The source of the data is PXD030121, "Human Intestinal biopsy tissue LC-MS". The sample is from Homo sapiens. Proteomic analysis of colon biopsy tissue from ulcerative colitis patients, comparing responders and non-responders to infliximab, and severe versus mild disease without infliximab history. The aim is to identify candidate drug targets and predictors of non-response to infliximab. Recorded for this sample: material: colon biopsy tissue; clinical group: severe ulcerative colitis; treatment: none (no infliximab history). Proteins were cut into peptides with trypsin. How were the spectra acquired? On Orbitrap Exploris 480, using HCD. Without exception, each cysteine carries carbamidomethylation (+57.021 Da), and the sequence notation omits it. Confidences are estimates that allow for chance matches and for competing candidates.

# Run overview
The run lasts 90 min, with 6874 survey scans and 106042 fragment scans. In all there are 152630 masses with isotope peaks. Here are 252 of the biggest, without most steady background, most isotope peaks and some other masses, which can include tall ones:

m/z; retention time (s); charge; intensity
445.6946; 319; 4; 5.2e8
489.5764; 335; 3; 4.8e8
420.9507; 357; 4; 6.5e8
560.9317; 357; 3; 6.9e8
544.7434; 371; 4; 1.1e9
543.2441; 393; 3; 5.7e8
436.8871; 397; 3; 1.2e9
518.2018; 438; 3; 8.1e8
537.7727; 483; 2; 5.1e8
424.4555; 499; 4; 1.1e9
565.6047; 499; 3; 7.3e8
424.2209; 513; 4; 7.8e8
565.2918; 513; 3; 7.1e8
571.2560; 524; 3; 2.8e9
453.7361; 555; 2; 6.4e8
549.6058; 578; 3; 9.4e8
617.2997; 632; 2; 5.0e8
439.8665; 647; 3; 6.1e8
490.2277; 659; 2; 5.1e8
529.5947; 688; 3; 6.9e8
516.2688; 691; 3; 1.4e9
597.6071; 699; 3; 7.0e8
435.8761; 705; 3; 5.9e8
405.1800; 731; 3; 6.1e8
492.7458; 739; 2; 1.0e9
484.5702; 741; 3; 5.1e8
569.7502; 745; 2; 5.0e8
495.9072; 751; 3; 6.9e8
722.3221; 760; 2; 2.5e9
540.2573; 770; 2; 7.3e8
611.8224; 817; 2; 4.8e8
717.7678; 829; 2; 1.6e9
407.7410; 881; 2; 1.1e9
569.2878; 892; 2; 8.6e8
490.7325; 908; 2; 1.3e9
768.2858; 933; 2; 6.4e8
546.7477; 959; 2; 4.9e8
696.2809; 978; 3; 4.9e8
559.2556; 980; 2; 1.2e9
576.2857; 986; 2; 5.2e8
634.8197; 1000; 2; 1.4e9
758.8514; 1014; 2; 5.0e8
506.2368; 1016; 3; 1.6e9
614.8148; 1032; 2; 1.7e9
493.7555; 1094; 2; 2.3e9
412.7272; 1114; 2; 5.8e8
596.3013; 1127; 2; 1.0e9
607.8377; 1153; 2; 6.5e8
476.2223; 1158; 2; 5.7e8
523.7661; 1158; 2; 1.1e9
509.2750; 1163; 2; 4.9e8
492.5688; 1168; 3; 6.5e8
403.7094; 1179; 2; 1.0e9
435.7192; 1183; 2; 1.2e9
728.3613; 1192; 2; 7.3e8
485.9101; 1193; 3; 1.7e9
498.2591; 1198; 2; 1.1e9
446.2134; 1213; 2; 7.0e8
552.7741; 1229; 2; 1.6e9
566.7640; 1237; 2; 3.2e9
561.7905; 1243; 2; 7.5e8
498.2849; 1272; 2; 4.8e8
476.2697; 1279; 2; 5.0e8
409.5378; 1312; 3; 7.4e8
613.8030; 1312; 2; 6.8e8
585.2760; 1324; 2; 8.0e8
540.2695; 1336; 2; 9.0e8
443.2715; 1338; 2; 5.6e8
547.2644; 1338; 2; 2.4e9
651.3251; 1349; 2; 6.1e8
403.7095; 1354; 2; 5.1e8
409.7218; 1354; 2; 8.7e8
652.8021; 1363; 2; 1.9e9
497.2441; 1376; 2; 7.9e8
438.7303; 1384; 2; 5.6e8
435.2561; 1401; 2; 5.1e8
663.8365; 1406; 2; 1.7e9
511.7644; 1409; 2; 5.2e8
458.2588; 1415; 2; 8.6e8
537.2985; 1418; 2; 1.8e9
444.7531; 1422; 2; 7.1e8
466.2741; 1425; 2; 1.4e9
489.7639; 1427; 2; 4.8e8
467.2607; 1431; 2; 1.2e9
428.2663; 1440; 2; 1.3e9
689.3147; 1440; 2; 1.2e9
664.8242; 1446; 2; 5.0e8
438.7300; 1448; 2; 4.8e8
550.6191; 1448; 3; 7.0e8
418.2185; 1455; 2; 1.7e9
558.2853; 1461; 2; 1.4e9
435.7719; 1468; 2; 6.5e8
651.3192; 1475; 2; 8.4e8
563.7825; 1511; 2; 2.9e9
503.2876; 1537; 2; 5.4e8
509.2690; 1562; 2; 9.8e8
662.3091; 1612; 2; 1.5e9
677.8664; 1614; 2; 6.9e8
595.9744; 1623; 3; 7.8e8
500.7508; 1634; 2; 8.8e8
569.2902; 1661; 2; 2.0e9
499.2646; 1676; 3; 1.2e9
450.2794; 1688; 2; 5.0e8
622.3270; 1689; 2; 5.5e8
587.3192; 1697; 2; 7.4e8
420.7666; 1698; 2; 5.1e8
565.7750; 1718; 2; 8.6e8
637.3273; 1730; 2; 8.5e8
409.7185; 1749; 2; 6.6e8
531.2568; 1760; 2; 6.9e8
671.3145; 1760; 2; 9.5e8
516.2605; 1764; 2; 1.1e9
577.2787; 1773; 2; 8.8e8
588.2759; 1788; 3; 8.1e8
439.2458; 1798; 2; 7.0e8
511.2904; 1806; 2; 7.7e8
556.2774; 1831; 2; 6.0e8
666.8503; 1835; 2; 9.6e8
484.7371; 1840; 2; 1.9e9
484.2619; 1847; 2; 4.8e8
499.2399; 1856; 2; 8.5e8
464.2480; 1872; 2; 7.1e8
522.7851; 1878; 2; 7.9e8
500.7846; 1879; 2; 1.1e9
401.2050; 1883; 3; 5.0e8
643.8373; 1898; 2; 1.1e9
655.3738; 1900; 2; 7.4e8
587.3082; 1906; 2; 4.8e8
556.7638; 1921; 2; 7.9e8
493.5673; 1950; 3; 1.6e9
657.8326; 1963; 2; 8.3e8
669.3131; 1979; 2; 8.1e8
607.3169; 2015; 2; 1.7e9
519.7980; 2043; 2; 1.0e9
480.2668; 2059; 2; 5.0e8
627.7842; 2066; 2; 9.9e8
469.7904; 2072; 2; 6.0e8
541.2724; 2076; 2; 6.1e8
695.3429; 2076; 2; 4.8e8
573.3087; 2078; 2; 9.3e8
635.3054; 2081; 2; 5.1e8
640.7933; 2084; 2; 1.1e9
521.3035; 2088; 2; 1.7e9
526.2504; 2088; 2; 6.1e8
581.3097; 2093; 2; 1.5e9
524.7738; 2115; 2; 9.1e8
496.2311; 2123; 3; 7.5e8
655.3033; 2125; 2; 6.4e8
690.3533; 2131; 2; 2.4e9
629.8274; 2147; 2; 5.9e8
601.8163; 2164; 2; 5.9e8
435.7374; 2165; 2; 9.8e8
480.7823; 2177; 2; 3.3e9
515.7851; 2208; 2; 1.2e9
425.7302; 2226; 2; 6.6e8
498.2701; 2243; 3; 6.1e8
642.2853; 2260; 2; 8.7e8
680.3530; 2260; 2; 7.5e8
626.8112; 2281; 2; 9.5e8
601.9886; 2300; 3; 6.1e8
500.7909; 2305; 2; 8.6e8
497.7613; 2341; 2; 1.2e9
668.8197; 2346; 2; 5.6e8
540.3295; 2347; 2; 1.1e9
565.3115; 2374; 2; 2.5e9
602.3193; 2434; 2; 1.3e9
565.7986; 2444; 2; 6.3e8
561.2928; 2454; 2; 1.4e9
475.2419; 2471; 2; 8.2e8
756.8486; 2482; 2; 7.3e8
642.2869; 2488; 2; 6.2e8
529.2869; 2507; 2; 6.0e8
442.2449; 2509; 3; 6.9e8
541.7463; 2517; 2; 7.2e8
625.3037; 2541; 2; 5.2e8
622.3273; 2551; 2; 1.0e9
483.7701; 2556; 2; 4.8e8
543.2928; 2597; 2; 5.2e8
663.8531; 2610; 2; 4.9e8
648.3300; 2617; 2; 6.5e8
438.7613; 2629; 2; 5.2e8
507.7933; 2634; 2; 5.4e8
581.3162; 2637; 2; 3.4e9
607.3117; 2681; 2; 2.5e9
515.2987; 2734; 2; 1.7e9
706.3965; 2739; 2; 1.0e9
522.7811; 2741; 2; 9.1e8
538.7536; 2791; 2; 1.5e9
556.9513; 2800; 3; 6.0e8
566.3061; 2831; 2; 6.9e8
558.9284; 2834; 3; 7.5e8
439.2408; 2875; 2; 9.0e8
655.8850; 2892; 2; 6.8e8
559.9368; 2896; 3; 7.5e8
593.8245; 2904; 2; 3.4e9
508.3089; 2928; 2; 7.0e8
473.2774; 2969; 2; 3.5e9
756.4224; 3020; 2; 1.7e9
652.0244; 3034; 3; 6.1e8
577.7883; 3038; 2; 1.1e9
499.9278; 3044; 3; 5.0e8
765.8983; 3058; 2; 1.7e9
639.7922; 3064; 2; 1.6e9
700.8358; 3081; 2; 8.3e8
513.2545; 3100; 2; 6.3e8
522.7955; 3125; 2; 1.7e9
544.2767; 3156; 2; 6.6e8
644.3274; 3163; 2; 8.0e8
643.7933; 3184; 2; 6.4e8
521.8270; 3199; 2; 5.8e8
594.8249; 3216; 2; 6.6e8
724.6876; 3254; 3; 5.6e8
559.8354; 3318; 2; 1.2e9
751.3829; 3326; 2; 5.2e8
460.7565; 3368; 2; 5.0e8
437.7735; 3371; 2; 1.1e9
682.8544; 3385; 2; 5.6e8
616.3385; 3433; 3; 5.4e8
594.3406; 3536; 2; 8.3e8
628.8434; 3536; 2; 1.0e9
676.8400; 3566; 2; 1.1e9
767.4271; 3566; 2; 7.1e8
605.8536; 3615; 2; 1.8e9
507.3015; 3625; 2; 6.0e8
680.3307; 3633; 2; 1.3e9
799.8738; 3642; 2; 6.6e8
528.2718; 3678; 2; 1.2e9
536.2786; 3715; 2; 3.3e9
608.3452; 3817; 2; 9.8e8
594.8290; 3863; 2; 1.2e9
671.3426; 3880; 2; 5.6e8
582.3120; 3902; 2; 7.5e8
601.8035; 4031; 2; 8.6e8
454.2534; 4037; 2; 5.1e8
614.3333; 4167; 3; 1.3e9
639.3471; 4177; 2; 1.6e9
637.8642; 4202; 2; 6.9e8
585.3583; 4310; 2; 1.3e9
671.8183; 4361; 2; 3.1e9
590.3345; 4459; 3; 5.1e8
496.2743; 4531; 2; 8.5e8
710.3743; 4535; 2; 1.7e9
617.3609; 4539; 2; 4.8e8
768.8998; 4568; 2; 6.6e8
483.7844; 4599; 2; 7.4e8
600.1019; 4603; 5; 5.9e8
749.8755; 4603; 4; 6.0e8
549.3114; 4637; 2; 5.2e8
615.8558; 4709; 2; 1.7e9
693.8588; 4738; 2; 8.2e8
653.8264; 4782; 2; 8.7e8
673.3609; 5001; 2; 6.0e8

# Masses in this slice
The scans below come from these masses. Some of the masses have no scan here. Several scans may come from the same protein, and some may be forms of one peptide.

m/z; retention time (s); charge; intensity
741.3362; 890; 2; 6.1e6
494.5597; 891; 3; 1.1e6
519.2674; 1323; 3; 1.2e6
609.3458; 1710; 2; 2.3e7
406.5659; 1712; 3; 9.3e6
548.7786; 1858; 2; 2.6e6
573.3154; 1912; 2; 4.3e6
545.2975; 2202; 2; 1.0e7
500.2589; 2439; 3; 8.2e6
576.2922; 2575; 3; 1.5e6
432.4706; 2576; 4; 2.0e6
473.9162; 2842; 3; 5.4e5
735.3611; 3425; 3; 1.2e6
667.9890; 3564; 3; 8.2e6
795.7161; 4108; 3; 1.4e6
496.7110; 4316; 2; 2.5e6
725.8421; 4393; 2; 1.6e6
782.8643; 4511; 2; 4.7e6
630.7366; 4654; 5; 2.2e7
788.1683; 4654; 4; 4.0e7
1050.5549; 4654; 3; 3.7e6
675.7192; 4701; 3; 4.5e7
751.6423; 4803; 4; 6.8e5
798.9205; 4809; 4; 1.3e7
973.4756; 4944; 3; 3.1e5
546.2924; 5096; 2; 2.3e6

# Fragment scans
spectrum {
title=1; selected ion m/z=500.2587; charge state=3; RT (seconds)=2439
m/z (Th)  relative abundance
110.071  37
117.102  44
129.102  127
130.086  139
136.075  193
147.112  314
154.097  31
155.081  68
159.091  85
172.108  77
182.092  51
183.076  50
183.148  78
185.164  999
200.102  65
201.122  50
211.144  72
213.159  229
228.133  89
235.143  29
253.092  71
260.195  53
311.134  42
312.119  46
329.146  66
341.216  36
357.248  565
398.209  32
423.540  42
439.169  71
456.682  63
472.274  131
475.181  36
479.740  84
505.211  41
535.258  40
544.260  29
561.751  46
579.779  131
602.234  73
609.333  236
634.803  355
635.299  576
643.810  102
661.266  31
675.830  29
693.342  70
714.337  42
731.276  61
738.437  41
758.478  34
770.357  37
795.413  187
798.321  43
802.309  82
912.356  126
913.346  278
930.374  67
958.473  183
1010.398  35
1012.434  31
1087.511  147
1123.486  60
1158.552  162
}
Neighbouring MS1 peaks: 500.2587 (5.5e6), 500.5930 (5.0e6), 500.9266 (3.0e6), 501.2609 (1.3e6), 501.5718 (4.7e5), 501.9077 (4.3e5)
Interpreted peaks: 110.071 (H immonium), 129.102 (y1-H2O), 130.086 (y1-NH3), 136.075 (Y immonium), 147.112 (y1), 159.091 (W immonium), 172.108 (internal-QA-CO), 183.148 (internal-PI-CO), 185.164 (a2), 200.102 (internal-QA), 211.144 (internal-PI), 213.159 (b2), 228.133 (internal-VQ), 253.092 (internal-HD), 260.195 (y2), 311.134 (internal-QAE-H2O), 329.146 (internal-QAE), 341.216 (b3), 357.248 (y3), 398.209 (y6 2+), 439.169 (internal-WHD), 472.274 (y4), 479.740 (y7 2+), 535.258 (y8-H2O 2+), 544.260 (y8 2+), 579.779 (y9 2+), 602.234 (internal-YWHD), 609.333 (y5), 634.803 (y10-H2O 2+), 635.299 (y10-NH3 2+), 643.810 (y10 2+), 693.342 (y11 2+), 795.413 (y6), 958.473 (y7), 1087.511 (y8), 1158.552 (y9)
Leading candidate: LVQAEYWHDPIK (99%)
Protein: Palmitoyl-protein thioesterase 1 (PPT1, P50897)

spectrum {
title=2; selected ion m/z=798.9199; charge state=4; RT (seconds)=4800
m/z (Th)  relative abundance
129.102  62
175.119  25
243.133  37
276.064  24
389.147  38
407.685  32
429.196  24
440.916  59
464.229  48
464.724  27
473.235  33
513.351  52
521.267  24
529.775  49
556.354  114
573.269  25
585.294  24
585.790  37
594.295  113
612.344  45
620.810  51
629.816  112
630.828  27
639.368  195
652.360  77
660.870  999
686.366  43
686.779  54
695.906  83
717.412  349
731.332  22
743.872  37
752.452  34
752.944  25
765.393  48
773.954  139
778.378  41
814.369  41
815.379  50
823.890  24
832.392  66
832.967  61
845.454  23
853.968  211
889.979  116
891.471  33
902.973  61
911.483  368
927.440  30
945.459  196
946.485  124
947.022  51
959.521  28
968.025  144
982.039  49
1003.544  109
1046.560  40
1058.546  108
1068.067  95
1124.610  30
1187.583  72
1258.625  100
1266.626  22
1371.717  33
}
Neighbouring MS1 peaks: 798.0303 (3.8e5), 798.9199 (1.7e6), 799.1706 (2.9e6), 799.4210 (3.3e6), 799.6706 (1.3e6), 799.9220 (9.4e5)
Interpreted peaks: 175.119 (y1), 243.133 (internal-LE), 276.064 (internal-DC), 389.147 (internal-LDC), 407.685 (b9-H2O 2+), 429.196 (internal-EALD), 440.916 (y11 3+), 464.229 (b10-H2O 2+), 464.724 (b10-NH3 2+), 473.235 (b10 2+), 521.267 (b11-NH3 2+), 529.775 (b11 2+), 556.354 (y4), 573.269 (b6), 585.294 (b12-H2O 2+), 585.790 (b12-NH3 2+), 594.295 (b12 2+), 612.344 (y10 2+), 620.810 (b13-H2O 2+), 629.816 (b13 2+), 652.360 (y11-NH3 2+), 660.870 (y11 2+), 686.366 (b14 2+), 717.412 (y12 2+), 731.332 (b8), 743.872 (b15 2+), 773.954 (y13 2+), 814.369 (b9-H2O), 815.379 (b16-NH3 2+), 823.890 (b16 2+), 845.454 (y14-NH3 2+), 853.968 (y14 2+), 902.973 (y15-NH3 2+), 911.483 (y15 2+), 927.440 (b10-H2O), 945.459 (b10), 959.521 (y16-NH3 2+), 968.025 (y16 2+), 1003.544 (y17 2+), 1058.546 (b11), 1068.067 (y18 2+), 1124.610 (y19 2+), 1187.583 (b12), 1258.625 (b13), 1371.717 (b14)
Leading candidate: KDGNASGTTLLEALDCILPPTRPTDK(+43.01)PLR (85%)
Protein: Elongation factor 1-alpha 1 (EEF1A1, P68104) (or a close relative)

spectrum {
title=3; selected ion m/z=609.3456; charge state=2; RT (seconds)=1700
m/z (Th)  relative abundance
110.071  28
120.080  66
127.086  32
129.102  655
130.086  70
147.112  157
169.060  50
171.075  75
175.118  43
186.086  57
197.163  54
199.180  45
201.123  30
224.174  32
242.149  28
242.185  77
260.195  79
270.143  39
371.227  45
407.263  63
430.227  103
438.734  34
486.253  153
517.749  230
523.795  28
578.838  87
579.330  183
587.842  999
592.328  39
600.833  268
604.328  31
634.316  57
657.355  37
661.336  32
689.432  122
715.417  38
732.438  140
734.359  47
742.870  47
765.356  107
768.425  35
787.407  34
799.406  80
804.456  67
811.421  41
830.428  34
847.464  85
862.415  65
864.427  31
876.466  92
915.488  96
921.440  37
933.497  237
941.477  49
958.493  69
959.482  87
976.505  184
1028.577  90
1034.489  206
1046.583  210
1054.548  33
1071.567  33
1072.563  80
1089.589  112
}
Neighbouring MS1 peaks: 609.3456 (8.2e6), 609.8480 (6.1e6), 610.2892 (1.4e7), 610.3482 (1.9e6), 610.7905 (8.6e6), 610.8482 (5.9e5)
Interpreted peaks: 120.080 (F immonium), 129.102 (y1-H2O), 130.086 (y1-NH3), 147.112 (y1), 224.174 (b2-H2O), 242.185 (b2), 260.195 (y2), 371.227 (b3), 407.263 (y3), 486.253 (b4), 600.833 (parent-NH3 2+), 715.417 (y6-NH3), 732.438 (y6), 811.421 (b7), 847.464 (y7), 958.493 (b8), 959.482 (y8-NH3), 976.505 (y8), 1054.548 (b9-NH3), 1071.567 (b9), 1072.563 (y9-NH3), 1089.589 (y9)
Leading candidate: KLEDGPK(+43.01)FLK (90%)
Protein: Elongation factor 1-alpha 1 (EEF1A1, P68104) (or a close relative)

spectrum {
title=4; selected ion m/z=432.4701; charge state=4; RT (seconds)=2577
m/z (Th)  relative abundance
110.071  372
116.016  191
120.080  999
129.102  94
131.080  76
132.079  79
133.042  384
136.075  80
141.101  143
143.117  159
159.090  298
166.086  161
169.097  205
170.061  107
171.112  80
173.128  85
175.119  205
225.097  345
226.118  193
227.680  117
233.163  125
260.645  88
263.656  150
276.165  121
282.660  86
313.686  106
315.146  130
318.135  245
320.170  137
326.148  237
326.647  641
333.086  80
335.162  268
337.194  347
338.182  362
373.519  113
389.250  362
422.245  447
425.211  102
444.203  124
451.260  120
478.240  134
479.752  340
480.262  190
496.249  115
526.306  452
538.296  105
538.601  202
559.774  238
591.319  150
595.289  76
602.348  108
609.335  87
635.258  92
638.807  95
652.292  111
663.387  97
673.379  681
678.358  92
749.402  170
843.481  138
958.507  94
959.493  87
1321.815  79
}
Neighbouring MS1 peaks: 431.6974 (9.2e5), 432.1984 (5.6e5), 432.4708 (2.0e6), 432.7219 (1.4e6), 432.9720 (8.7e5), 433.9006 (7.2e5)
Interpreted peaks: 110.071 (H immonium), 120.080 (F immonium), 133.042 (C(cam) immonium), 143.117 (internal-GI-CO), 171.112 (internal-GI), 173.128 (a2), 175.119 (y1), 225.097 (internal-SH), 260.645 (b5-H2O 2+), 263.656 (y4 2+), 276.165 (y2), 320.170 (y8 3+), 333.086 (internal-CDG), 337.194 (y5 2+), 338.182 (b3), 373.519 (y9 3+), 389.250 (y3), 422.245 (y7 2+), 425.211 (internal-SHIS), 451.260 (b4), 479.752 (y8 2+), 526.306 (y4), 538.296 (b5), 538.601 (y14 3+), 559.774 (y9 2+), 591.319 (b6-H2O), 595.289 (y10 2+), 609.335 (b6), 638.807 (y11 2+), 673.379 (y5), 843.481 (y7), 958.507 (y8)
Leading candidate: LSHISACDGIFHLTR (99%)
Protein: Obg-like ATPase 1 (OLA1, Q9NTK5)

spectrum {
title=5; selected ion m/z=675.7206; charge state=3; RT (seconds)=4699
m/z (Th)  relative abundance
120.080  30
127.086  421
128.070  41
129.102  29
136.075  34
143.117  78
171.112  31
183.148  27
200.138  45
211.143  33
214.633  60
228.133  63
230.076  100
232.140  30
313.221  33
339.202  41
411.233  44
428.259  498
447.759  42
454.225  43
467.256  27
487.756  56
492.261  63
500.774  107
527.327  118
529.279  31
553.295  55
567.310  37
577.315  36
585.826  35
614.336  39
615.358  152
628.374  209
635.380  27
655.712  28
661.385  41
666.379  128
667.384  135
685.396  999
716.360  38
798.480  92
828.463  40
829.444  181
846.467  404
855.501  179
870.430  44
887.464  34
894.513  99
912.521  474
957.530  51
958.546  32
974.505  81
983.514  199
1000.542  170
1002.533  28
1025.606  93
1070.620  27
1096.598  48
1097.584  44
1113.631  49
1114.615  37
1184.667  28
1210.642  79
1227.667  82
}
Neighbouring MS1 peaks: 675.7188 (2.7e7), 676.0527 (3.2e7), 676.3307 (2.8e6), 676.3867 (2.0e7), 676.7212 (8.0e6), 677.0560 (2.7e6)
Interpreted peaks: 136.075 (Y immonium), 143.117 (internal-IG-CO), 171.112 (internal-IG), 183.148 (a2), 211.143 (b2), 214.633 (y4 2+), 228.133 (internal-IGG), 232.140 (y2), 339.202 (internal-PLQ), 411.233 (y4-NH3), 428.259 (y4), 447.759 (y10-H2O 2+), 454.225 (internal-PLQD), 492.261 (b8-NH3 2+), 500.774 (b8 2+), 527.327 (y5), 553.295 (internal-PLQDV), 567.310 (b5), 577.315 (b10-NH3 2+), 585.826 (b10 2+), 614.336 (b11 2+), 628.374 (y6), 666.379 (b6), 667.384 (y7-H2O), 685.396 (y7), 716.360 (internal-PLQDVY), 798.480 (y8), 829.444 (b7), 855.501 (y9), 894.513 (y10-H2O), 912.521 (y10), 983.514 (b8-NH3), 1000.542 (b8), 1025.606 (y11), 1096.598 (b9-NH3), 1113.631 (b9), 1210.642 (b11-NH3), 1227.667 (b11)
Leading candidate: LPLQDVYK(+43.01)IGGIGTVPVGR (90%)
Protein: Elongation factor 1-alpha 1 (EEF1A1, P68104) (or a close relative)

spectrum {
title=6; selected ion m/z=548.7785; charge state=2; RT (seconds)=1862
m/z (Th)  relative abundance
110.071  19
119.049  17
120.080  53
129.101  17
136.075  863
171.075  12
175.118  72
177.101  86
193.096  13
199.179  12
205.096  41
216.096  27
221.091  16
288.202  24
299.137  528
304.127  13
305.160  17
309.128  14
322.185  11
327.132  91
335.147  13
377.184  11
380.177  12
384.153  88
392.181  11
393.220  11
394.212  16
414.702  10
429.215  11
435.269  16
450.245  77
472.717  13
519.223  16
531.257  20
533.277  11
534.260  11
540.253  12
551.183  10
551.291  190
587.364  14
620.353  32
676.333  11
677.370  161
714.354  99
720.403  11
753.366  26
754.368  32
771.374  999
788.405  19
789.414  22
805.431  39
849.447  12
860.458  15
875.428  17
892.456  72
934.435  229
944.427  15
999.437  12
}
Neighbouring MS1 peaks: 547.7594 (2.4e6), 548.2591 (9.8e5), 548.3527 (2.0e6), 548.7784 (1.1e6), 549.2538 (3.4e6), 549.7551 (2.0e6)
Interpreted peaks: 120.080 (F immonium), 175.118 (y1), 177.101 (a2), 205.096 (b2), 288.202 (y2), 435.269 (y3), 620.353 (y5), 677.370 (y6), 788.405 (y7-NH3), 805.431 (y7), 875.428 (y8-NH3), 892.456 (y8)
Leading candidate: GFSQGGQFLR (90%)
Protein: Palmitoyl-protein thioesterase 1 (PPT1, P50897)

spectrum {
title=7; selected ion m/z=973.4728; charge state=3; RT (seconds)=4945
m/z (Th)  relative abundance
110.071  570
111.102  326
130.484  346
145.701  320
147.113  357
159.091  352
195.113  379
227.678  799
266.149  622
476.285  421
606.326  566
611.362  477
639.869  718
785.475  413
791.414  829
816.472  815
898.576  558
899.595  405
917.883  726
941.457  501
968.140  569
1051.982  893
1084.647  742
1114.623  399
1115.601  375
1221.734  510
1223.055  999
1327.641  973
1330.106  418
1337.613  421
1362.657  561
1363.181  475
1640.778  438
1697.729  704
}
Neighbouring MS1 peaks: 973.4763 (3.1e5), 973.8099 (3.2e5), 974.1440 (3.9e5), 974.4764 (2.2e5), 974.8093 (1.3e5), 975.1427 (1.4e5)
Interpreted peaks: 110.071 (H immonium), 147.113 (y1), 159.091 (W immonium), 195.113 (b2), 266.149 (b3), 476.285 (b5), 606.326 (y6), 611.362 (b11 2+), 639.869 (b12 2+), 791.414 (b15 2+), 816.472 (y8), 898.576 (b9), 917.883 (y17 2+), 1051.982 (b19 2+), 1084.647 (b10), 1330.106 (b25 2+), 1337.613 (y12), 1362.657 (y25 2+), 1697.729 (y16)
Leading candidate: PPAPLPLVIWHGMGDSCCNPLSMGAIK (90%)
Protein: Palmitoyl-protein thioesterase 1 (PPT1, P50897)

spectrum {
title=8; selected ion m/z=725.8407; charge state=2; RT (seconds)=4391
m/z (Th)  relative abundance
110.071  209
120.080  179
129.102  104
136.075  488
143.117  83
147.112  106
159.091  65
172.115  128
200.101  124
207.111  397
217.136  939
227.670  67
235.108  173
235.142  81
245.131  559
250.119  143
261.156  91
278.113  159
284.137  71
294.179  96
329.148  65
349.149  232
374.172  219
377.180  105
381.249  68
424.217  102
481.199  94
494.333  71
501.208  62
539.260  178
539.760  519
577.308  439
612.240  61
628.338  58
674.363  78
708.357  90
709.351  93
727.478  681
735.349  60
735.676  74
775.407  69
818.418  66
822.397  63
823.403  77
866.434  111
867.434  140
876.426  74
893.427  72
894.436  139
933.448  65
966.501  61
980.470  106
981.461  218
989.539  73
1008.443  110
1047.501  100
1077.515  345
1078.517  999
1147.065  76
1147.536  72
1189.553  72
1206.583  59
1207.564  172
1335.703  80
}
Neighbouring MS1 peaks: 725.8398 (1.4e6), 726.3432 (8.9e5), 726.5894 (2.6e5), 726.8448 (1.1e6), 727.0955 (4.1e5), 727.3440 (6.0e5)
Interpreted peaks: 120.080 (F immonium), 129.102 (y1-H2O), 147.112 (y1), 159.091 (W immonium), 217.136 (a2), 245.131 (b2), 294.179 (y2), 374.172 (b3), 501.208 (internal-PSANM), 539.260 (y9 2+), 577.308 (y4), 708.357 (y5), 822.397 (y6), 893.427 (y7), 980.470 (y8), 1077.515 (y9), 1189.553 (y10-NH3)
Leading candidate: MLEPSANMPWFK (99%)
Protein: Elongation factor 1-alpha 1 (EEF1A1, P68104) (or a close relative)

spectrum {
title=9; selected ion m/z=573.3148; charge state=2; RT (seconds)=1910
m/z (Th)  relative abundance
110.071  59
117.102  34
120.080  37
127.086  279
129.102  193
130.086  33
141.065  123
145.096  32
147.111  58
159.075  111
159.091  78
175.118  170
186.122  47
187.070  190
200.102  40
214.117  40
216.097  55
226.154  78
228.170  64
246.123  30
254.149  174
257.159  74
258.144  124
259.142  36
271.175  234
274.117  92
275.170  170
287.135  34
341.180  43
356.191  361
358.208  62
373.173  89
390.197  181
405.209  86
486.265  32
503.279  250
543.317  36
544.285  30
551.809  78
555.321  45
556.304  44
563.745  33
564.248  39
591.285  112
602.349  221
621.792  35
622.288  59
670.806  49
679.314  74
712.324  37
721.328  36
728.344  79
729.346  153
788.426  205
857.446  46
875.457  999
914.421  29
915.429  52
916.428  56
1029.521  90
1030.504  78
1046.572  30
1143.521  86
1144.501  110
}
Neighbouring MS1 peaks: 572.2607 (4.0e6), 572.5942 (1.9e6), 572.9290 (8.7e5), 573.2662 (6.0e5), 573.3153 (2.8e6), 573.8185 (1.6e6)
Interpreted peaks: 129.102 (y1-H2O), 130.086 (y1-NH3), 147.111 (y1), 159.091 (W immonium), 246.123 (internal-SW-CO), 254.149 (b2-NH3), 257.159 (y2-H2O), 258.144 (y2-NH3), 271.175 (b2), 274.117 (internal-SW), 275.170 (y2), 341.180 (b3-NH3), 358.208 (b3), 373.173 (y3-NH3), 390.197 (y3), 486.265 (internal-SWVI), 503.279 (y4), 544.285 (b4), 602.349 (y5), 788.426 (y6), 857.446 (y7-H2O), 875.457 (y7), 1029.521 (y8-NH3)
Leading candidate: VK(+43.01)SWVIDQK (90%)
Protein: Obg-like ATPase 1 (OLA1, Q9NTK5)

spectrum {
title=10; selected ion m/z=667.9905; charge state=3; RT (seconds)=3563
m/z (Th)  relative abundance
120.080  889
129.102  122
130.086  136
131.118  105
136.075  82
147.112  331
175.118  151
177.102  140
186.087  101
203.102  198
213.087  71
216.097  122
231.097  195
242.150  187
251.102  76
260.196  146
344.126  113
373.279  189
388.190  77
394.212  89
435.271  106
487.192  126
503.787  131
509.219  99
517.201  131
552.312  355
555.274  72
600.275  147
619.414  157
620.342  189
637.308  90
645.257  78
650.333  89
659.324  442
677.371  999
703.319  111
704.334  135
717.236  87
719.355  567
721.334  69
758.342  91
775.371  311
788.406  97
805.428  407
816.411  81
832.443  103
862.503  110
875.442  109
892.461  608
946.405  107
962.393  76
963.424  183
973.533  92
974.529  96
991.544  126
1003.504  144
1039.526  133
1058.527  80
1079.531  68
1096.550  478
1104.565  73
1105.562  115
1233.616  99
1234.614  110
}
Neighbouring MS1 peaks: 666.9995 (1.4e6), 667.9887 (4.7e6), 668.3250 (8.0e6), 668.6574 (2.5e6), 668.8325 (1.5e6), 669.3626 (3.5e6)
Compared with scan 6, the neutral mass is about 905.41 Da heavier. The peaks in common include scan 6's y1, y3, y6, y7 and y8.
Interpreted peaks: 120.080 (F immonium), 136.075 (Y immonium), 175.118 (y1), 186.087 (internal-QG), 216.097 (internal-SQ), 242.150 (b2), 435.271 (y3), 677.371 (y6), 704.334 (b6), 758.342 (b7-NH3), 775.371 (b7), 788.406 (y7-NH3), 805.428 (y7), 875.442 (y8-NH3), 892.461 (y8), 946.405 (b9-NH3), 963.424 (b9), 1039.526 (y9), 1079.531 (y10-NH3), 1096.550 (y10)
Leading candidate: LQQGYNAMGFSQGGQFLR (99%)
Protein: Palmitoyl-protein thioesterase 1 (PPT1, P50897)

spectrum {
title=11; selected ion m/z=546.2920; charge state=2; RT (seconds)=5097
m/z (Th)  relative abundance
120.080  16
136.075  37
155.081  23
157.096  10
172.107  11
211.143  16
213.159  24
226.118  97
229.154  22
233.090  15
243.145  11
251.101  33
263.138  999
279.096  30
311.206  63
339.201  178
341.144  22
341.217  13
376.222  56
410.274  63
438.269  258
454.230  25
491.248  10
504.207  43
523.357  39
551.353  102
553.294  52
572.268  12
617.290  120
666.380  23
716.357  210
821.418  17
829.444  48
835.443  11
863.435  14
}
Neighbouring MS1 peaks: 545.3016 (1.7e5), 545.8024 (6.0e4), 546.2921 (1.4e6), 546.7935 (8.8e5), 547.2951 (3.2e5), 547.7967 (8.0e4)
Interpreted peaks: 120.080 (F immonium), 136.075 (Y immonium), 155.081 (internal-PG), 211.143 (internal-IP), 213.159 (internal-LV), 226.118 (internal-PGA), 251.101 (a2), 263.138 (y2), 279.096 (b2), 339.201 (internal-PGAL), 341.144 (internal-DPGA), 341.217 (internal-GALV), 376.222 (y3), 438.269 (internal-PGALV), 504.207 (b5), 551.353 (internal-PGALVI), 617.290 (b6), 716.357 (b7), 829.444 (b8)
Leading candidate: YDPGALVIPF (99%)
Protein: Obg-like ATPase 1 (OLA1, Q9NTK5)

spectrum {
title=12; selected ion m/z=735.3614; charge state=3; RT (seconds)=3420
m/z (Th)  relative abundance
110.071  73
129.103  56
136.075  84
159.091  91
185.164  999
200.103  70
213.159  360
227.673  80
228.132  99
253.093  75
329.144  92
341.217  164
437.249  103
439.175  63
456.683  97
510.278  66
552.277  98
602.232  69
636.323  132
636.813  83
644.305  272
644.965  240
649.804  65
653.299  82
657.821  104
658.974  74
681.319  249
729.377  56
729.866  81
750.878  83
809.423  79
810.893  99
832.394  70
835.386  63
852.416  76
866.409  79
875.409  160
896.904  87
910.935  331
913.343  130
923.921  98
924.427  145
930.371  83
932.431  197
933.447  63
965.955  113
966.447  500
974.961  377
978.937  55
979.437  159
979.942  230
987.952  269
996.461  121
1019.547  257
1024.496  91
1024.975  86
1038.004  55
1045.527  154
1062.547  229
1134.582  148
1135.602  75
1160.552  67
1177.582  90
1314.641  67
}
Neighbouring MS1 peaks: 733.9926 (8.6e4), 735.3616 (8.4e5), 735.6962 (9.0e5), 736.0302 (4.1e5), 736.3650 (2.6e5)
Against scan 1, the neutral mass is about 705.31 Da heavier. The peaks in common include scan 1's b2 and b3. Shifted by that mass, divided by the ion's charge: that scan's y1 to 852.416 (y6 here), y3 to 1062.547 (y8 here), y4 to 1177.582 (y9 here), y5 to 1314.641 (y10 here), y7 2+ to 832.394 (y12 2+ here).
Interpreted peaks: 110.071 (H immonium), 136.075 (Y immonium), 159.091 (W immonium), 185.164 (a2), 200.103 (internal-QA), 213.159 (b2), 228.132 (internal-VQ), 253.093 (internal-HD), 329.144 (internal-QAE), 341.217 (b3), 437.249 (y3), 552.277 (y4), 602.232 (internal-YWHD), 657.821 (y10 2+), 681.319 (y5), 832.394 (y12 2+), 835.386 (y6-NH3), 852.416 (y6), 875.409 (b14-H2O 2+), 896.904 (y13 2+), 923.921 (y14-NH3 2+), 924.427 (y14-NH3 2+ iso1), 932.431 (y14 2+), 987.952 (y15-NH3 2+), 996.461 (y15 2+), 1045.527 (y8-NH3), 1062.547 (y8), 1160.552 (y9-NH3), 1177.582 (y9), 1314.641 (y10)
Leading candidate: LVQAEYWHDPIK(+43.01)EDVYR (85%)
Protein: Palmitoyl-protein thioesterase 1 (PPT1, P50897)

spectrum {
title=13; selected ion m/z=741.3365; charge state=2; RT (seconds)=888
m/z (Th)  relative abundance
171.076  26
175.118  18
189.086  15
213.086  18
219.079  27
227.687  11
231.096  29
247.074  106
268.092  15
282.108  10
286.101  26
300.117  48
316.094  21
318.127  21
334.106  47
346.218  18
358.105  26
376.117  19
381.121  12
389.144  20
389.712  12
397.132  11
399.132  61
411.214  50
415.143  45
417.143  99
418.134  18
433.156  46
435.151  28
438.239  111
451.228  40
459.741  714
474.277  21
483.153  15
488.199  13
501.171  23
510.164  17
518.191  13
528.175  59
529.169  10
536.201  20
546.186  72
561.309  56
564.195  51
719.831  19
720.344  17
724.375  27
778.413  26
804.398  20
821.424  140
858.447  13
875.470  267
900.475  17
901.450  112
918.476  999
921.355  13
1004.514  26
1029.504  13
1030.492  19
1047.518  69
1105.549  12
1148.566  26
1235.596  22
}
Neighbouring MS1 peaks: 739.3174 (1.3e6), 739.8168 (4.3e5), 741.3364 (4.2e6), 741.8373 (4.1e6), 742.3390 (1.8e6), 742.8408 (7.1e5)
Interpreted peaks: 171.076 (internal-ST-H2O), 175.118 (y1), 189.086 (internal-ST), 213.086 (internal-TE-H2O), 219.079 (a2), 231.096 (internal-TE), 247.074 (b2), 300.117 (internal-STE-H2O), 316.094 (b3-H2O), 318.127 (internal-STE), 334.106 (b3), 346.218 (y2), 411.214 (y6 2+), 417.143 (b4-H2O), 433.156 (internal-DSTE), 435.151 (b4), 451.228 (y7-NH3 2+), 459.741 (y7 2+), 474.277 (y3), 536.201 (a5), 546.186 (b5-H2O), 561.309 (y4), 564.195 (b5), 724.375 (y5), 804.398 (y6-NH3), 821.424 (y6), 901.450 (y7-NH3), 918.476 (y7), 921.355 (b8), 1029.504 (y8-H2O), 1030.492 (y8-NH3), 1047.518 (y8), 1148.566 (y9), 1235.596 (y10)
Leading candidate: MDSTEPPYSQK(+43.01)R (90%)
Protein: Elongation factor 1-alpha 1 (EEF1A1, P68104) (or a close relative)

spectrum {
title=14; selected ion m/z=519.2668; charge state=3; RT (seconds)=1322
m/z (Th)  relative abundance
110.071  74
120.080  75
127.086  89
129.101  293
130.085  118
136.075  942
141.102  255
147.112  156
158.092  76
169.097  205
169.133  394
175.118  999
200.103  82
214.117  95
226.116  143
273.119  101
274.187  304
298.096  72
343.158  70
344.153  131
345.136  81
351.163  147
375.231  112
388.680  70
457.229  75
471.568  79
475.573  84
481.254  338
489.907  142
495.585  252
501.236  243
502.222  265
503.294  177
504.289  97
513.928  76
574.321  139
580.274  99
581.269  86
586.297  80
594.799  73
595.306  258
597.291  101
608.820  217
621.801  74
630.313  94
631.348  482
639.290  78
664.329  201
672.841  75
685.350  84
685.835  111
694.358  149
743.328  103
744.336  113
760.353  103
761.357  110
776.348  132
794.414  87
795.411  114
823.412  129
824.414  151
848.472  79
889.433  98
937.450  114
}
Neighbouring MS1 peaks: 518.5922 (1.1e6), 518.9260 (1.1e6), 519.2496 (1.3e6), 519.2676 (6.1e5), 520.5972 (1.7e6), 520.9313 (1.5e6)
Interpreted peaks: 110.071 (H immonium), 120.080 (F immonium), 129.101 (y1-H2O), 130.085 (y1-NH3), 141.102 (a2), 147.112 (y1), 169.097 (b2), 351.163 (b4-NH3), 388.680 (y6 2+), 495.585 (y13 3+), 586.297 (y10-NH3 2+), 594.799 (y10 2+), 621.801 (y11-NH3 2+), 630.313 (y11 2+), 639.290 (y5), 685.350 (y12-H2O 2+), 685.835 (y12-NH3 2+), 694.358 (y12 2+), 776.348 (y6), 889.433 (y7)
Leading candidate: APQAAGK(+43.01)IHTDFEK (85%)
Protein: Obg-like ATPase 1 (OLA1, Q9NTK5)

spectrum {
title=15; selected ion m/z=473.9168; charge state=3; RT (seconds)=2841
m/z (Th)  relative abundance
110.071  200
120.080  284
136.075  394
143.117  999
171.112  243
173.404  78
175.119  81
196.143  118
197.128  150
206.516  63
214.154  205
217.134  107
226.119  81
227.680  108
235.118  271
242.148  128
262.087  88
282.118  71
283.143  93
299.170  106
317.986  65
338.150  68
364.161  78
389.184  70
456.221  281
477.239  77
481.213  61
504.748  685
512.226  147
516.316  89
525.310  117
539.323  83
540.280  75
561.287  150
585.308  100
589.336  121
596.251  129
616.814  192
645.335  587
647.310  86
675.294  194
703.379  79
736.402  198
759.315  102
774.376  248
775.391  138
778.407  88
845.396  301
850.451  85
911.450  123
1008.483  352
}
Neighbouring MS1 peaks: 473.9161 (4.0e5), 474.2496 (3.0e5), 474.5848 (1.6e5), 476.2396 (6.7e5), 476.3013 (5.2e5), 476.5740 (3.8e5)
Interpreted peaks: 110.071 (H immonium), 143.117 (a2), 171.112 (b2), 175.119 (y1), 214.154 (internal-LQ-CO), 235.118 (internal-PH), 242.148 (internal-LQ), 299.170 (b3), 364.161 (internal-PHE), 456.221 (y7 2+), 504.748 (y8 2+), 561.287 (y9 2+), 645.335 (y5), 774.376 (y6), 1008.483 (y8)
Leading candidate: GLQIPHEPELMR (99%)
Protein: TNFAIP3-interacting protein 2 (TNIP2, Q8NFZ5)

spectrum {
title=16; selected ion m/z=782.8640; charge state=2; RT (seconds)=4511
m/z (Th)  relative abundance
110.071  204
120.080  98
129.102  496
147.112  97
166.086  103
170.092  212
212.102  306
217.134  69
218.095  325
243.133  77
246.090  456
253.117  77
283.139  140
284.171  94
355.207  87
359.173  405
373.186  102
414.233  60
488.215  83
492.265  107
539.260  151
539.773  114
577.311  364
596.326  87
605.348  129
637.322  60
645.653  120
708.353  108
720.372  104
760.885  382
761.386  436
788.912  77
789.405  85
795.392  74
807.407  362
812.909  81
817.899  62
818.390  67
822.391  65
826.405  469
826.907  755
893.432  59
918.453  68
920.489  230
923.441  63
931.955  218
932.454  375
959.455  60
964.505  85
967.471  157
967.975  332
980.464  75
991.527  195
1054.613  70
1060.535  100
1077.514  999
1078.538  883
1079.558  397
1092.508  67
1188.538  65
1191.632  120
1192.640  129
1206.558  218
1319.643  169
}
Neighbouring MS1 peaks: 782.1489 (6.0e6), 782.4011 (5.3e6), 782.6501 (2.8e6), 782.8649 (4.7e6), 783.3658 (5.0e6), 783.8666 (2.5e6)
Relative to scan 8, the neutral mass is about 114.05 Da heavier. Shared peaks include scan 8's y1, y4, y5, y6, y7, y8, y9 and y9 2+. Shifted by that mass: that scan's b2 to 359.173 (b3 here), b3 to 488.215 (b4 here).
Interpreted peaks: 120.080 (F immonium), 129.102 (y1-H2O), 147.112 (y1), 218.095 (a2), 246.090 (b2), 359.173 (b3), 488.215 (b4), 539.260 (y9 2+), 577.311 (y4), 708.353 (y5), 822.391 (y6), 893.432 (y7), 980.464 (y8), 1077.514 (y9), 1188.538 (y10-H2O), 1206.558 (y10), 1319.643 (y11)
Leading candidate: NMLEPSANMPWFK (99%)
Protein: Elongation factor 1-alpha 1 (EEF1A1, P68104) (or a close relative)

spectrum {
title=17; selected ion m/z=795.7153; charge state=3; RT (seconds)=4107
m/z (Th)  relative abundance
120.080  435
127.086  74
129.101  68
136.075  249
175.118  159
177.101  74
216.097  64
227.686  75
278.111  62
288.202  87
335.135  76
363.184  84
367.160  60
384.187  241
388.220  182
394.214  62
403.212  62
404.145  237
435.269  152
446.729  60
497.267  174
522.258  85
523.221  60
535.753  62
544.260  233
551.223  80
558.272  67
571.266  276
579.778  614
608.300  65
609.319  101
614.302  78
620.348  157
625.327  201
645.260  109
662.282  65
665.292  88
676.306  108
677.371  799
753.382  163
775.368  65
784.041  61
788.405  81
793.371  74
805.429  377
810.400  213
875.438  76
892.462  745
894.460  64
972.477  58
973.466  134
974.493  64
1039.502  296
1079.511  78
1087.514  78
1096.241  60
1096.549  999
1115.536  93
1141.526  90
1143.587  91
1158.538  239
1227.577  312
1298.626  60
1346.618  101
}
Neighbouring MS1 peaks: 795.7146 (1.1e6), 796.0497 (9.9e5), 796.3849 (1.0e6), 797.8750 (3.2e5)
Compared with scan 10, this peptide measures about 383.17 Da heavier. Shared peaks include scan 10's y1, y3, y6, y7, y8 and y10. Shifted by that mass: scan 10's b2 to 625.327 (b5 here), b6 to 1087.514 (b9 here), b7 to 1158.538 (b10 here), b9 to 1346.618 (b12 here).
Interpreted peaks: 120.080 (F immonium), 136.075 (Y immonium), 175.118 (y1), 216.097 (internal-SQ), 278.111 (internal-YN), 288.202 (y2), 335.135 (internal-GYN), 367.160 (b3-NH3), 384.187 (b3), 403.212 (y7 2+), 435.269 (y3), 446.729 (y8 2+), 497.267 (b4), 535.753 (b9-NH3 2+), 544.260 (b9 2+), 571.266 (b10-NH3 2+), 579.778 (b10 2+), 608.300 (b5-NH3), 614.302 (y11 2+), 620.348 (y5), 625.327 (b5), 665.292 (b12-NH3 2+), 677.371 (y6), 753.382 (b6), 788.405 (y7-NH3), 793.371 (b7-NH3), 805.429 (y7), 810.400 (b7), 875.438 (y8-NH3), 892.462 (y8), 973.466 (b8), 1079.511 (y10-NH3), 1087.514 (b9), 1096.549 (y10), 1141.526 (b10-NH3), 1158.538 (b10), 1227.577 (y11), 1298.626 (y12), 1346.618 (b12)
Leading candidate: (+43.01)-DPKLQQGYNAMGFSQGGQFLR (55%); alternatively DPK(+43.01)LQQGYNAMGFSQGGQFLR (35%)
The site of the modification is ambiguous.
Protein: Palmitoyl-protein thioesterase 1 (PPT1, P50897)

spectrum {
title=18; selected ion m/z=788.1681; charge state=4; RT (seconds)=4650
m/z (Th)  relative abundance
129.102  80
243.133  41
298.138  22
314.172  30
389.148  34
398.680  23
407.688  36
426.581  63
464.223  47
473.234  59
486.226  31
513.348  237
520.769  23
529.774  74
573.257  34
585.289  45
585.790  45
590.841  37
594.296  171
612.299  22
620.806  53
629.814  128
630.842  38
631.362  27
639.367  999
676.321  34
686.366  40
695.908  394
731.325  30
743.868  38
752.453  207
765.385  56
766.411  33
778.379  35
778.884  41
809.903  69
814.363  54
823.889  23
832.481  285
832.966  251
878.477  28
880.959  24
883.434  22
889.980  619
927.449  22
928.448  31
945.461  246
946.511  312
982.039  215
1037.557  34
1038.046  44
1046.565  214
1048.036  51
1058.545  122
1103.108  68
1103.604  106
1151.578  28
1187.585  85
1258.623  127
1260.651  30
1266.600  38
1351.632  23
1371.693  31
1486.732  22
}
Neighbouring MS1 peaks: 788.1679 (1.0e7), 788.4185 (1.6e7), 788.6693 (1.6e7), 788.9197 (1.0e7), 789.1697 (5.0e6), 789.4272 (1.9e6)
Against scan 2, this peptide measures about 43.01 Da lighter. The peaks in common include scan 2's b11 2+, b12, b12 2+, b13, b13 2+, b14, b15 2+ and b16 2+. Shifted by that mass, divided by the ion's charge: that scan's y4 to 513.348, y10 2+ to 590.841, y11 2+ to 639.367, y11 3+ to 426.581, y12 2+ to 695.908.
Interpreted peaks: 243.133 (internal-LE), 314.172 (internal-LEA), 389.148 (internal-LDC), 407.688 (b9-H2O 2+), 426.581 (y11 3+), 464.223 (b10-H2O 2+), 473.234 (b10 2+), 486.226 (b5), 513.348 (y4), 520.769 (b11-H2O 2+), 529.774 (b11 2+), 573.257 (b6), 585.289 (b12-H2O 2+), 585.790 (b12-H2O 2+ iso1), 590.841 (y10 2+), 594.296 (b12 2+), 620.806 (b13-H2O 2+), 629.814 (b13 2+), 639.367 (y11 2+), 695.908 (y12 2+), 731.325 (b8), 743.868 (b15 2+), 752.453 (y13 2+), 814.363 (b9-H2O), 823.889 (b16 2+), 889.980 (y15 2+), 927.449 (b10-H2O), 945.461 (b10), 946.511 (y16 2+), 982.039 (y17 2+), 1037.557 (y18-H2O 2+), 1038.046 (y18-NH3 2+), 1046.565 (y18 2+), 1058.545 (b11), 1103.108 (y19 2+), 1103.604 (y19 2+ iso1), 1187.585 (b12), 1258.623 (b13), 1371.693 (b14), 1486.732 (b15)
Leading candidate: KDGNASGTTLLEALDCILPPTRPTDKPLR (99%)
Protein: Elongation factor 1-alpha 1 (EEF1A1, P68104) (or a close relative)

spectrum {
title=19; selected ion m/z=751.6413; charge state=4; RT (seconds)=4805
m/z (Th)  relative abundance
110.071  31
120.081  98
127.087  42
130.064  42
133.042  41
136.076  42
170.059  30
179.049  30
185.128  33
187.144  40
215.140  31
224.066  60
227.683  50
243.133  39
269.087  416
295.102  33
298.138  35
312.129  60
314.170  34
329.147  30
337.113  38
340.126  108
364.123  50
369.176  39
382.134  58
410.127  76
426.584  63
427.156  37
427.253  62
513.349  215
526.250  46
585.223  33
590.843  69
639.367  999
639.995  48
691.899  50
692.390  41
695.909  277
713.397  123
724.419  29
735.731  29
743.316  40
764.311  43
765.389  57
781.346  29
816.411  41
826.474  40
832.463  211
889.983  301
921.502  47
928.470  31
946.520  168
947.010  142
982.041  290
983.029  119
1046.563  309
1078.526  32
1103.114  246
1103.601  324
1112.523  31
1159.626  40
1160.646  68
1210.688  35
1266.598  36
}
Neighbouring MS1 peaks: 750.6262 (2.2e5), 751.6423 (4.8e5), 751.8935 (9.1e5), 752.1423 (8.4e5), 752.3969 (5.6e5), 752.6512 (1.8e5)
Compared with scan 18, the neutral mass is about 146.11 Da lighter. Recurring here: that scan's y11 2+, y11 3+, y12 2+, y15 2+, y16 2+, y17 2+, y18 2+ and y19 2+. Shifted by that mass: that scan's b5 to 340.126 (b4 here), b6 to 427.156 (b5 here), b8 to 585.223 (b7 here), b13 to 1112.523 (b12 here).
Interpreted peaks: 133.042 (C(cam) immonium), 185.128 (internal-AL), 187.144 (internal-TL-CO), 215.140 (internal-TL), 243.133 (internal-LE), 269.087 (b3), 312.129 (a4), 314.170 (internal-LEA), 340.126 (b4), 410.127 (b5-NH3), 426.584 (y11 3+), 427.156 (b5), 427.253 (internal-LLEA), 513.349 (y4), 585.223 (b7), 590.843 (y10 2+), 639.367 (y11 2+), 695.909 (y12 2+), 735.731 (y19 3+), 781.346 (b9-H2O), 826.474 (y7), 832.463 (y14 2+), 889.983 (y15 2+), 946.520 (y16 2+), 982.041 (y17 2+), 1046.563 (y18 2+), 1103.114 (y19 2+), 1112.523 (b12)
Leading candidate: D(-18.01)GNASGTTLLEALDCILPPTRPTDKPLR (85%)
Protein: Elongation factor 1-alpha 1 (EEF1A1, P68104) (or a close relative)

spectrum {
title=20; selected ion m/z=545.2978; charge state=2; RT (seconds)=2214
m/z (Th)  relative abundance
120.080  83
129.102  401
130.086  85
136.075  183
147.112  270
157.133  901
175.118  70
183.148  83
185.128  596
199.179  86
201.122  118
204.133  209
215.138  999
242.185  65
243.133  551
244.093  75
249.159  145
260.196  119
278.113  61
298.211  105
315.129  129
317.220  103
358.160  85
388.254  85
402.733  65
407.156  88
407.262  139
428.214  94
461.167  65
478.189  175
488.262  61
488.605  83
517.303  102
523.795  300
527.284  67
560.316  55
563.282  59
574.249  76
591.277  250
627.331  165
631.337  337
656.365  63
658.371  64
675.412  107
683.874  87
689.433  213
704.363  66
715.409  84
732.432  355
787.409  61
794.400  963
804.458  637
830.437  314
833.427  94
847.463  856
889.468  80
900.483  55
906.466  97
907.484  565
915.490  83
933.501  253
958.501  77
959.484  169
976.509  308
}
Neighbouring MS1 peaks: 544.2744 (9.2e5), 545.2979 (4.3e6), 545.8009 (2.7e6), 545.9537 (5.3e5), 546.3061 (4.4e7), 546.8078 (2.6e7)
Against scan 3, this peptide measures about 128.10 Da lighter. Shared peaks include scan 3's y1, y2, y3, y6, y7 and y8. Moved by the same mass: scan 3's b3 to 243.133 (b2 here), b4 to 358.160 (b3 here).
Interpreted peaks: 120.080 (F immonium), 129.102 (y1-H2O), 130.086 (y1-NH3), 147.112 (y1), 215.138 (a2), 242.185 (y2-H2O), 243.133 (b2), 260.196 (y2), 358.160 (b3), 407.262 (y3), 675.412 (y5), 715.409 (y6-NH3), 732.432 (y6), 830.437 (y7-NH3), 847.463 (y7), 958.501 (y8-H2O), 959.484 (y8-NH3), 976.509 (y8)
Leading candidate: LEDGPK(+43.01)FLK (90%)
Protein: Elongation factor 1-alpha 1 (EEF1A1, P68104) (or a close relative)

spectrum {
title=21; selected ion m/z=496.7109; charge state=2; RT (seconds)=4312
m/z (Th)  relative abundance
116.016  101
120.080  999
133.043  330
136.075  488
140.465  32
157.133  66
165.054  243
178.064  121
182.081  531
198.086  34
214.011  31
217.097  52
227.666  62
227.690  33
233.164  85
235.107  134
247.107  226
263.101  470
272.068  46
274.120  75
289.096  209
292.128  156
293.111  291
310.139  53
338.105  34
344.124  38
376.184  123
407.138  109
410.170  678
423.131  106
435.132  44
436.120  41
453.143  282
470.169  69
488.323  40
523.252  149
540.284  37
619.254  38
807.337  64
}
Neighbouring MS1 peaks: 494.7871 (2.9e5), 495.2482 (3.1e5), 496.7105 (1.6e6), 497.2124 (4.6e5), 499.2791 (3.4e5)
Interpreted peaks: 120.080 (F immonium), 133.043 (C(cam) immonium), 136.075 (Y immonium), 182.081 (y1), 235.107 (a2), 263.101 (b2), 274.120 (internal-LC), 289.096 (internal-CQ), 292.128 (y2-H2O), 293.111 (y2-NH3), 310.139 (y2), 376.184 (internal-DFL), 410.170 (b3), 453.143 (y3-NH3), 470.169 (y3), 523.252 (b4)
Leading candidate: FDFLCQY (98%)
Protein: Obg-like ATPase 1 (OLA1, Q9NTK5)

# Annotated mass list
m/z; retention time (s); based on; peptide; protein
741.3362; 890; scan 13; MDSTEPPYSQK(+43.01)R; EEF1A1 (or a close relative)
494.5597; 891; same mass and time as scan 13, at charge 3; MDSTEPPYSQK(+43.01)R; EEF1A1 (or a close relative)
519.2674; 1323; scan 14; APQAAGK(+43.01)IHTDFEK; OLA1
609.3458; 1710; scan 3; KLEDGPK(+43.01)FLK; EEF1A1 (or a close relative)
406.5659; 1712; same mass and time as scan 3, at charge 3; KLEDGPK(+43.01)FLK; EEF1A1 (or a close relative)
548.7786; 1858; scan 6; GFSQGGQFLR; PPT1
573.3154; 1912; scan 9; VK(+43.01)SWVIDQK; OLA1
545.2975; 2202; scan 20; LEDGPK(+43.01)FLK; EEF1A1 (or a close relative)
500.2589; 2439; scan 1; LVQAEYWHDPIK; PPT1
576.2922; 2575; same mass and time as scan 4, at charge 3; LSHISACDGIFHLTR; OLA1
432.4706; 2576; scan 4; LSHISACDGIFHLTR; OLA1
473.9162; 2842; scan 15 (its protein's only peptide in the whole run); GLQIPHEPELMR; TNIP2 (rests on one peptide)
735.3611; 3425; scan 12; LVQAEYWHDPIK(+43.01)EDVYR; PPT1
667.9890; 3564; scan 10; LQQGYNAMGFSQGGQFLR; PPT1
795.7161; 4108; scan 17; (+43.01)-DPKLQQGYNAMGFSQGGQFLR (site uncertain); PPT1
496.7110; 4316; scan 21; FDFLCQY; OLA1
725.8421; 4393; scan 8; MLEPSANMPWFK; EEF1A1 (or a close relative)
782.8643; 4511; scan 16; NMLEPSANMPWFK; EEF1A1 (or a close relative)
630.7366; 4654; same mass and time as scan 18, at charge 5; KDGNASGTTLLEALDCILPPTRPTDKPLR; EEF1A1 (or a close relative)
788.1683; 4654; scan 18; KDGNASGTTLLEALDCILPPTRPTDKPLR; EEF1A1 (or a close relative)
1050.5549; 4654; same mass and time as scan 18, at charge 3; KDGNASGTTLLEALDCILPPTRPTDKPLR; EEF1A1 (or a close relative)
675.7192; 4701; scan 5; LPLQDVYK(+43.01)IGGIGTVPVGR; EEF1A1 (or a close relative)
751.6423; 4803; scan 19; D(-18.01)GNASGTTLLEALDCILPPTRPTDKPLR; EEF1A1 (or a close relative)
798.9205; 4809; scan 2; KDGNASGTTLLEALDCILPPTRPTDK(+43.01)PLR; EEF1A1 (or a close relative)
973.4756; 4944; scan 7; PPAPLPLVIWHGMGDSCCNPLSMGAIK; PPT1
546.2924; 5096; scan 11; YDPGALVIPF; OLA1

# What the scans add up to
- Scans 1, 6, 7, 10, 12 and 17: 6 peptides of Palmitoyl-protein thioesterase 1 (PPT1, P50897). These scans cover residues 29-55, 102-122 and 180-196 of its 306 residues.
- Scans 2, 3, 5, 8, 13, 16, 18, 19 and 20: 8 peptides of Elongation factor 1-alpha 1 (EEF1A1, P68104). These scans cover residues 155-166, 200-212, 219-266 and 386-395 of its 462 residues. Each could also come from a close relative.
- Scans 4, 9, 11, 14 and 21: 5 peptides of Obg-like ATPase 1 (OLA1, Q9NTK5). These scans cover residues 71-77, 111-125, 189-197, 254-263 and 327-340 of its 396 residues.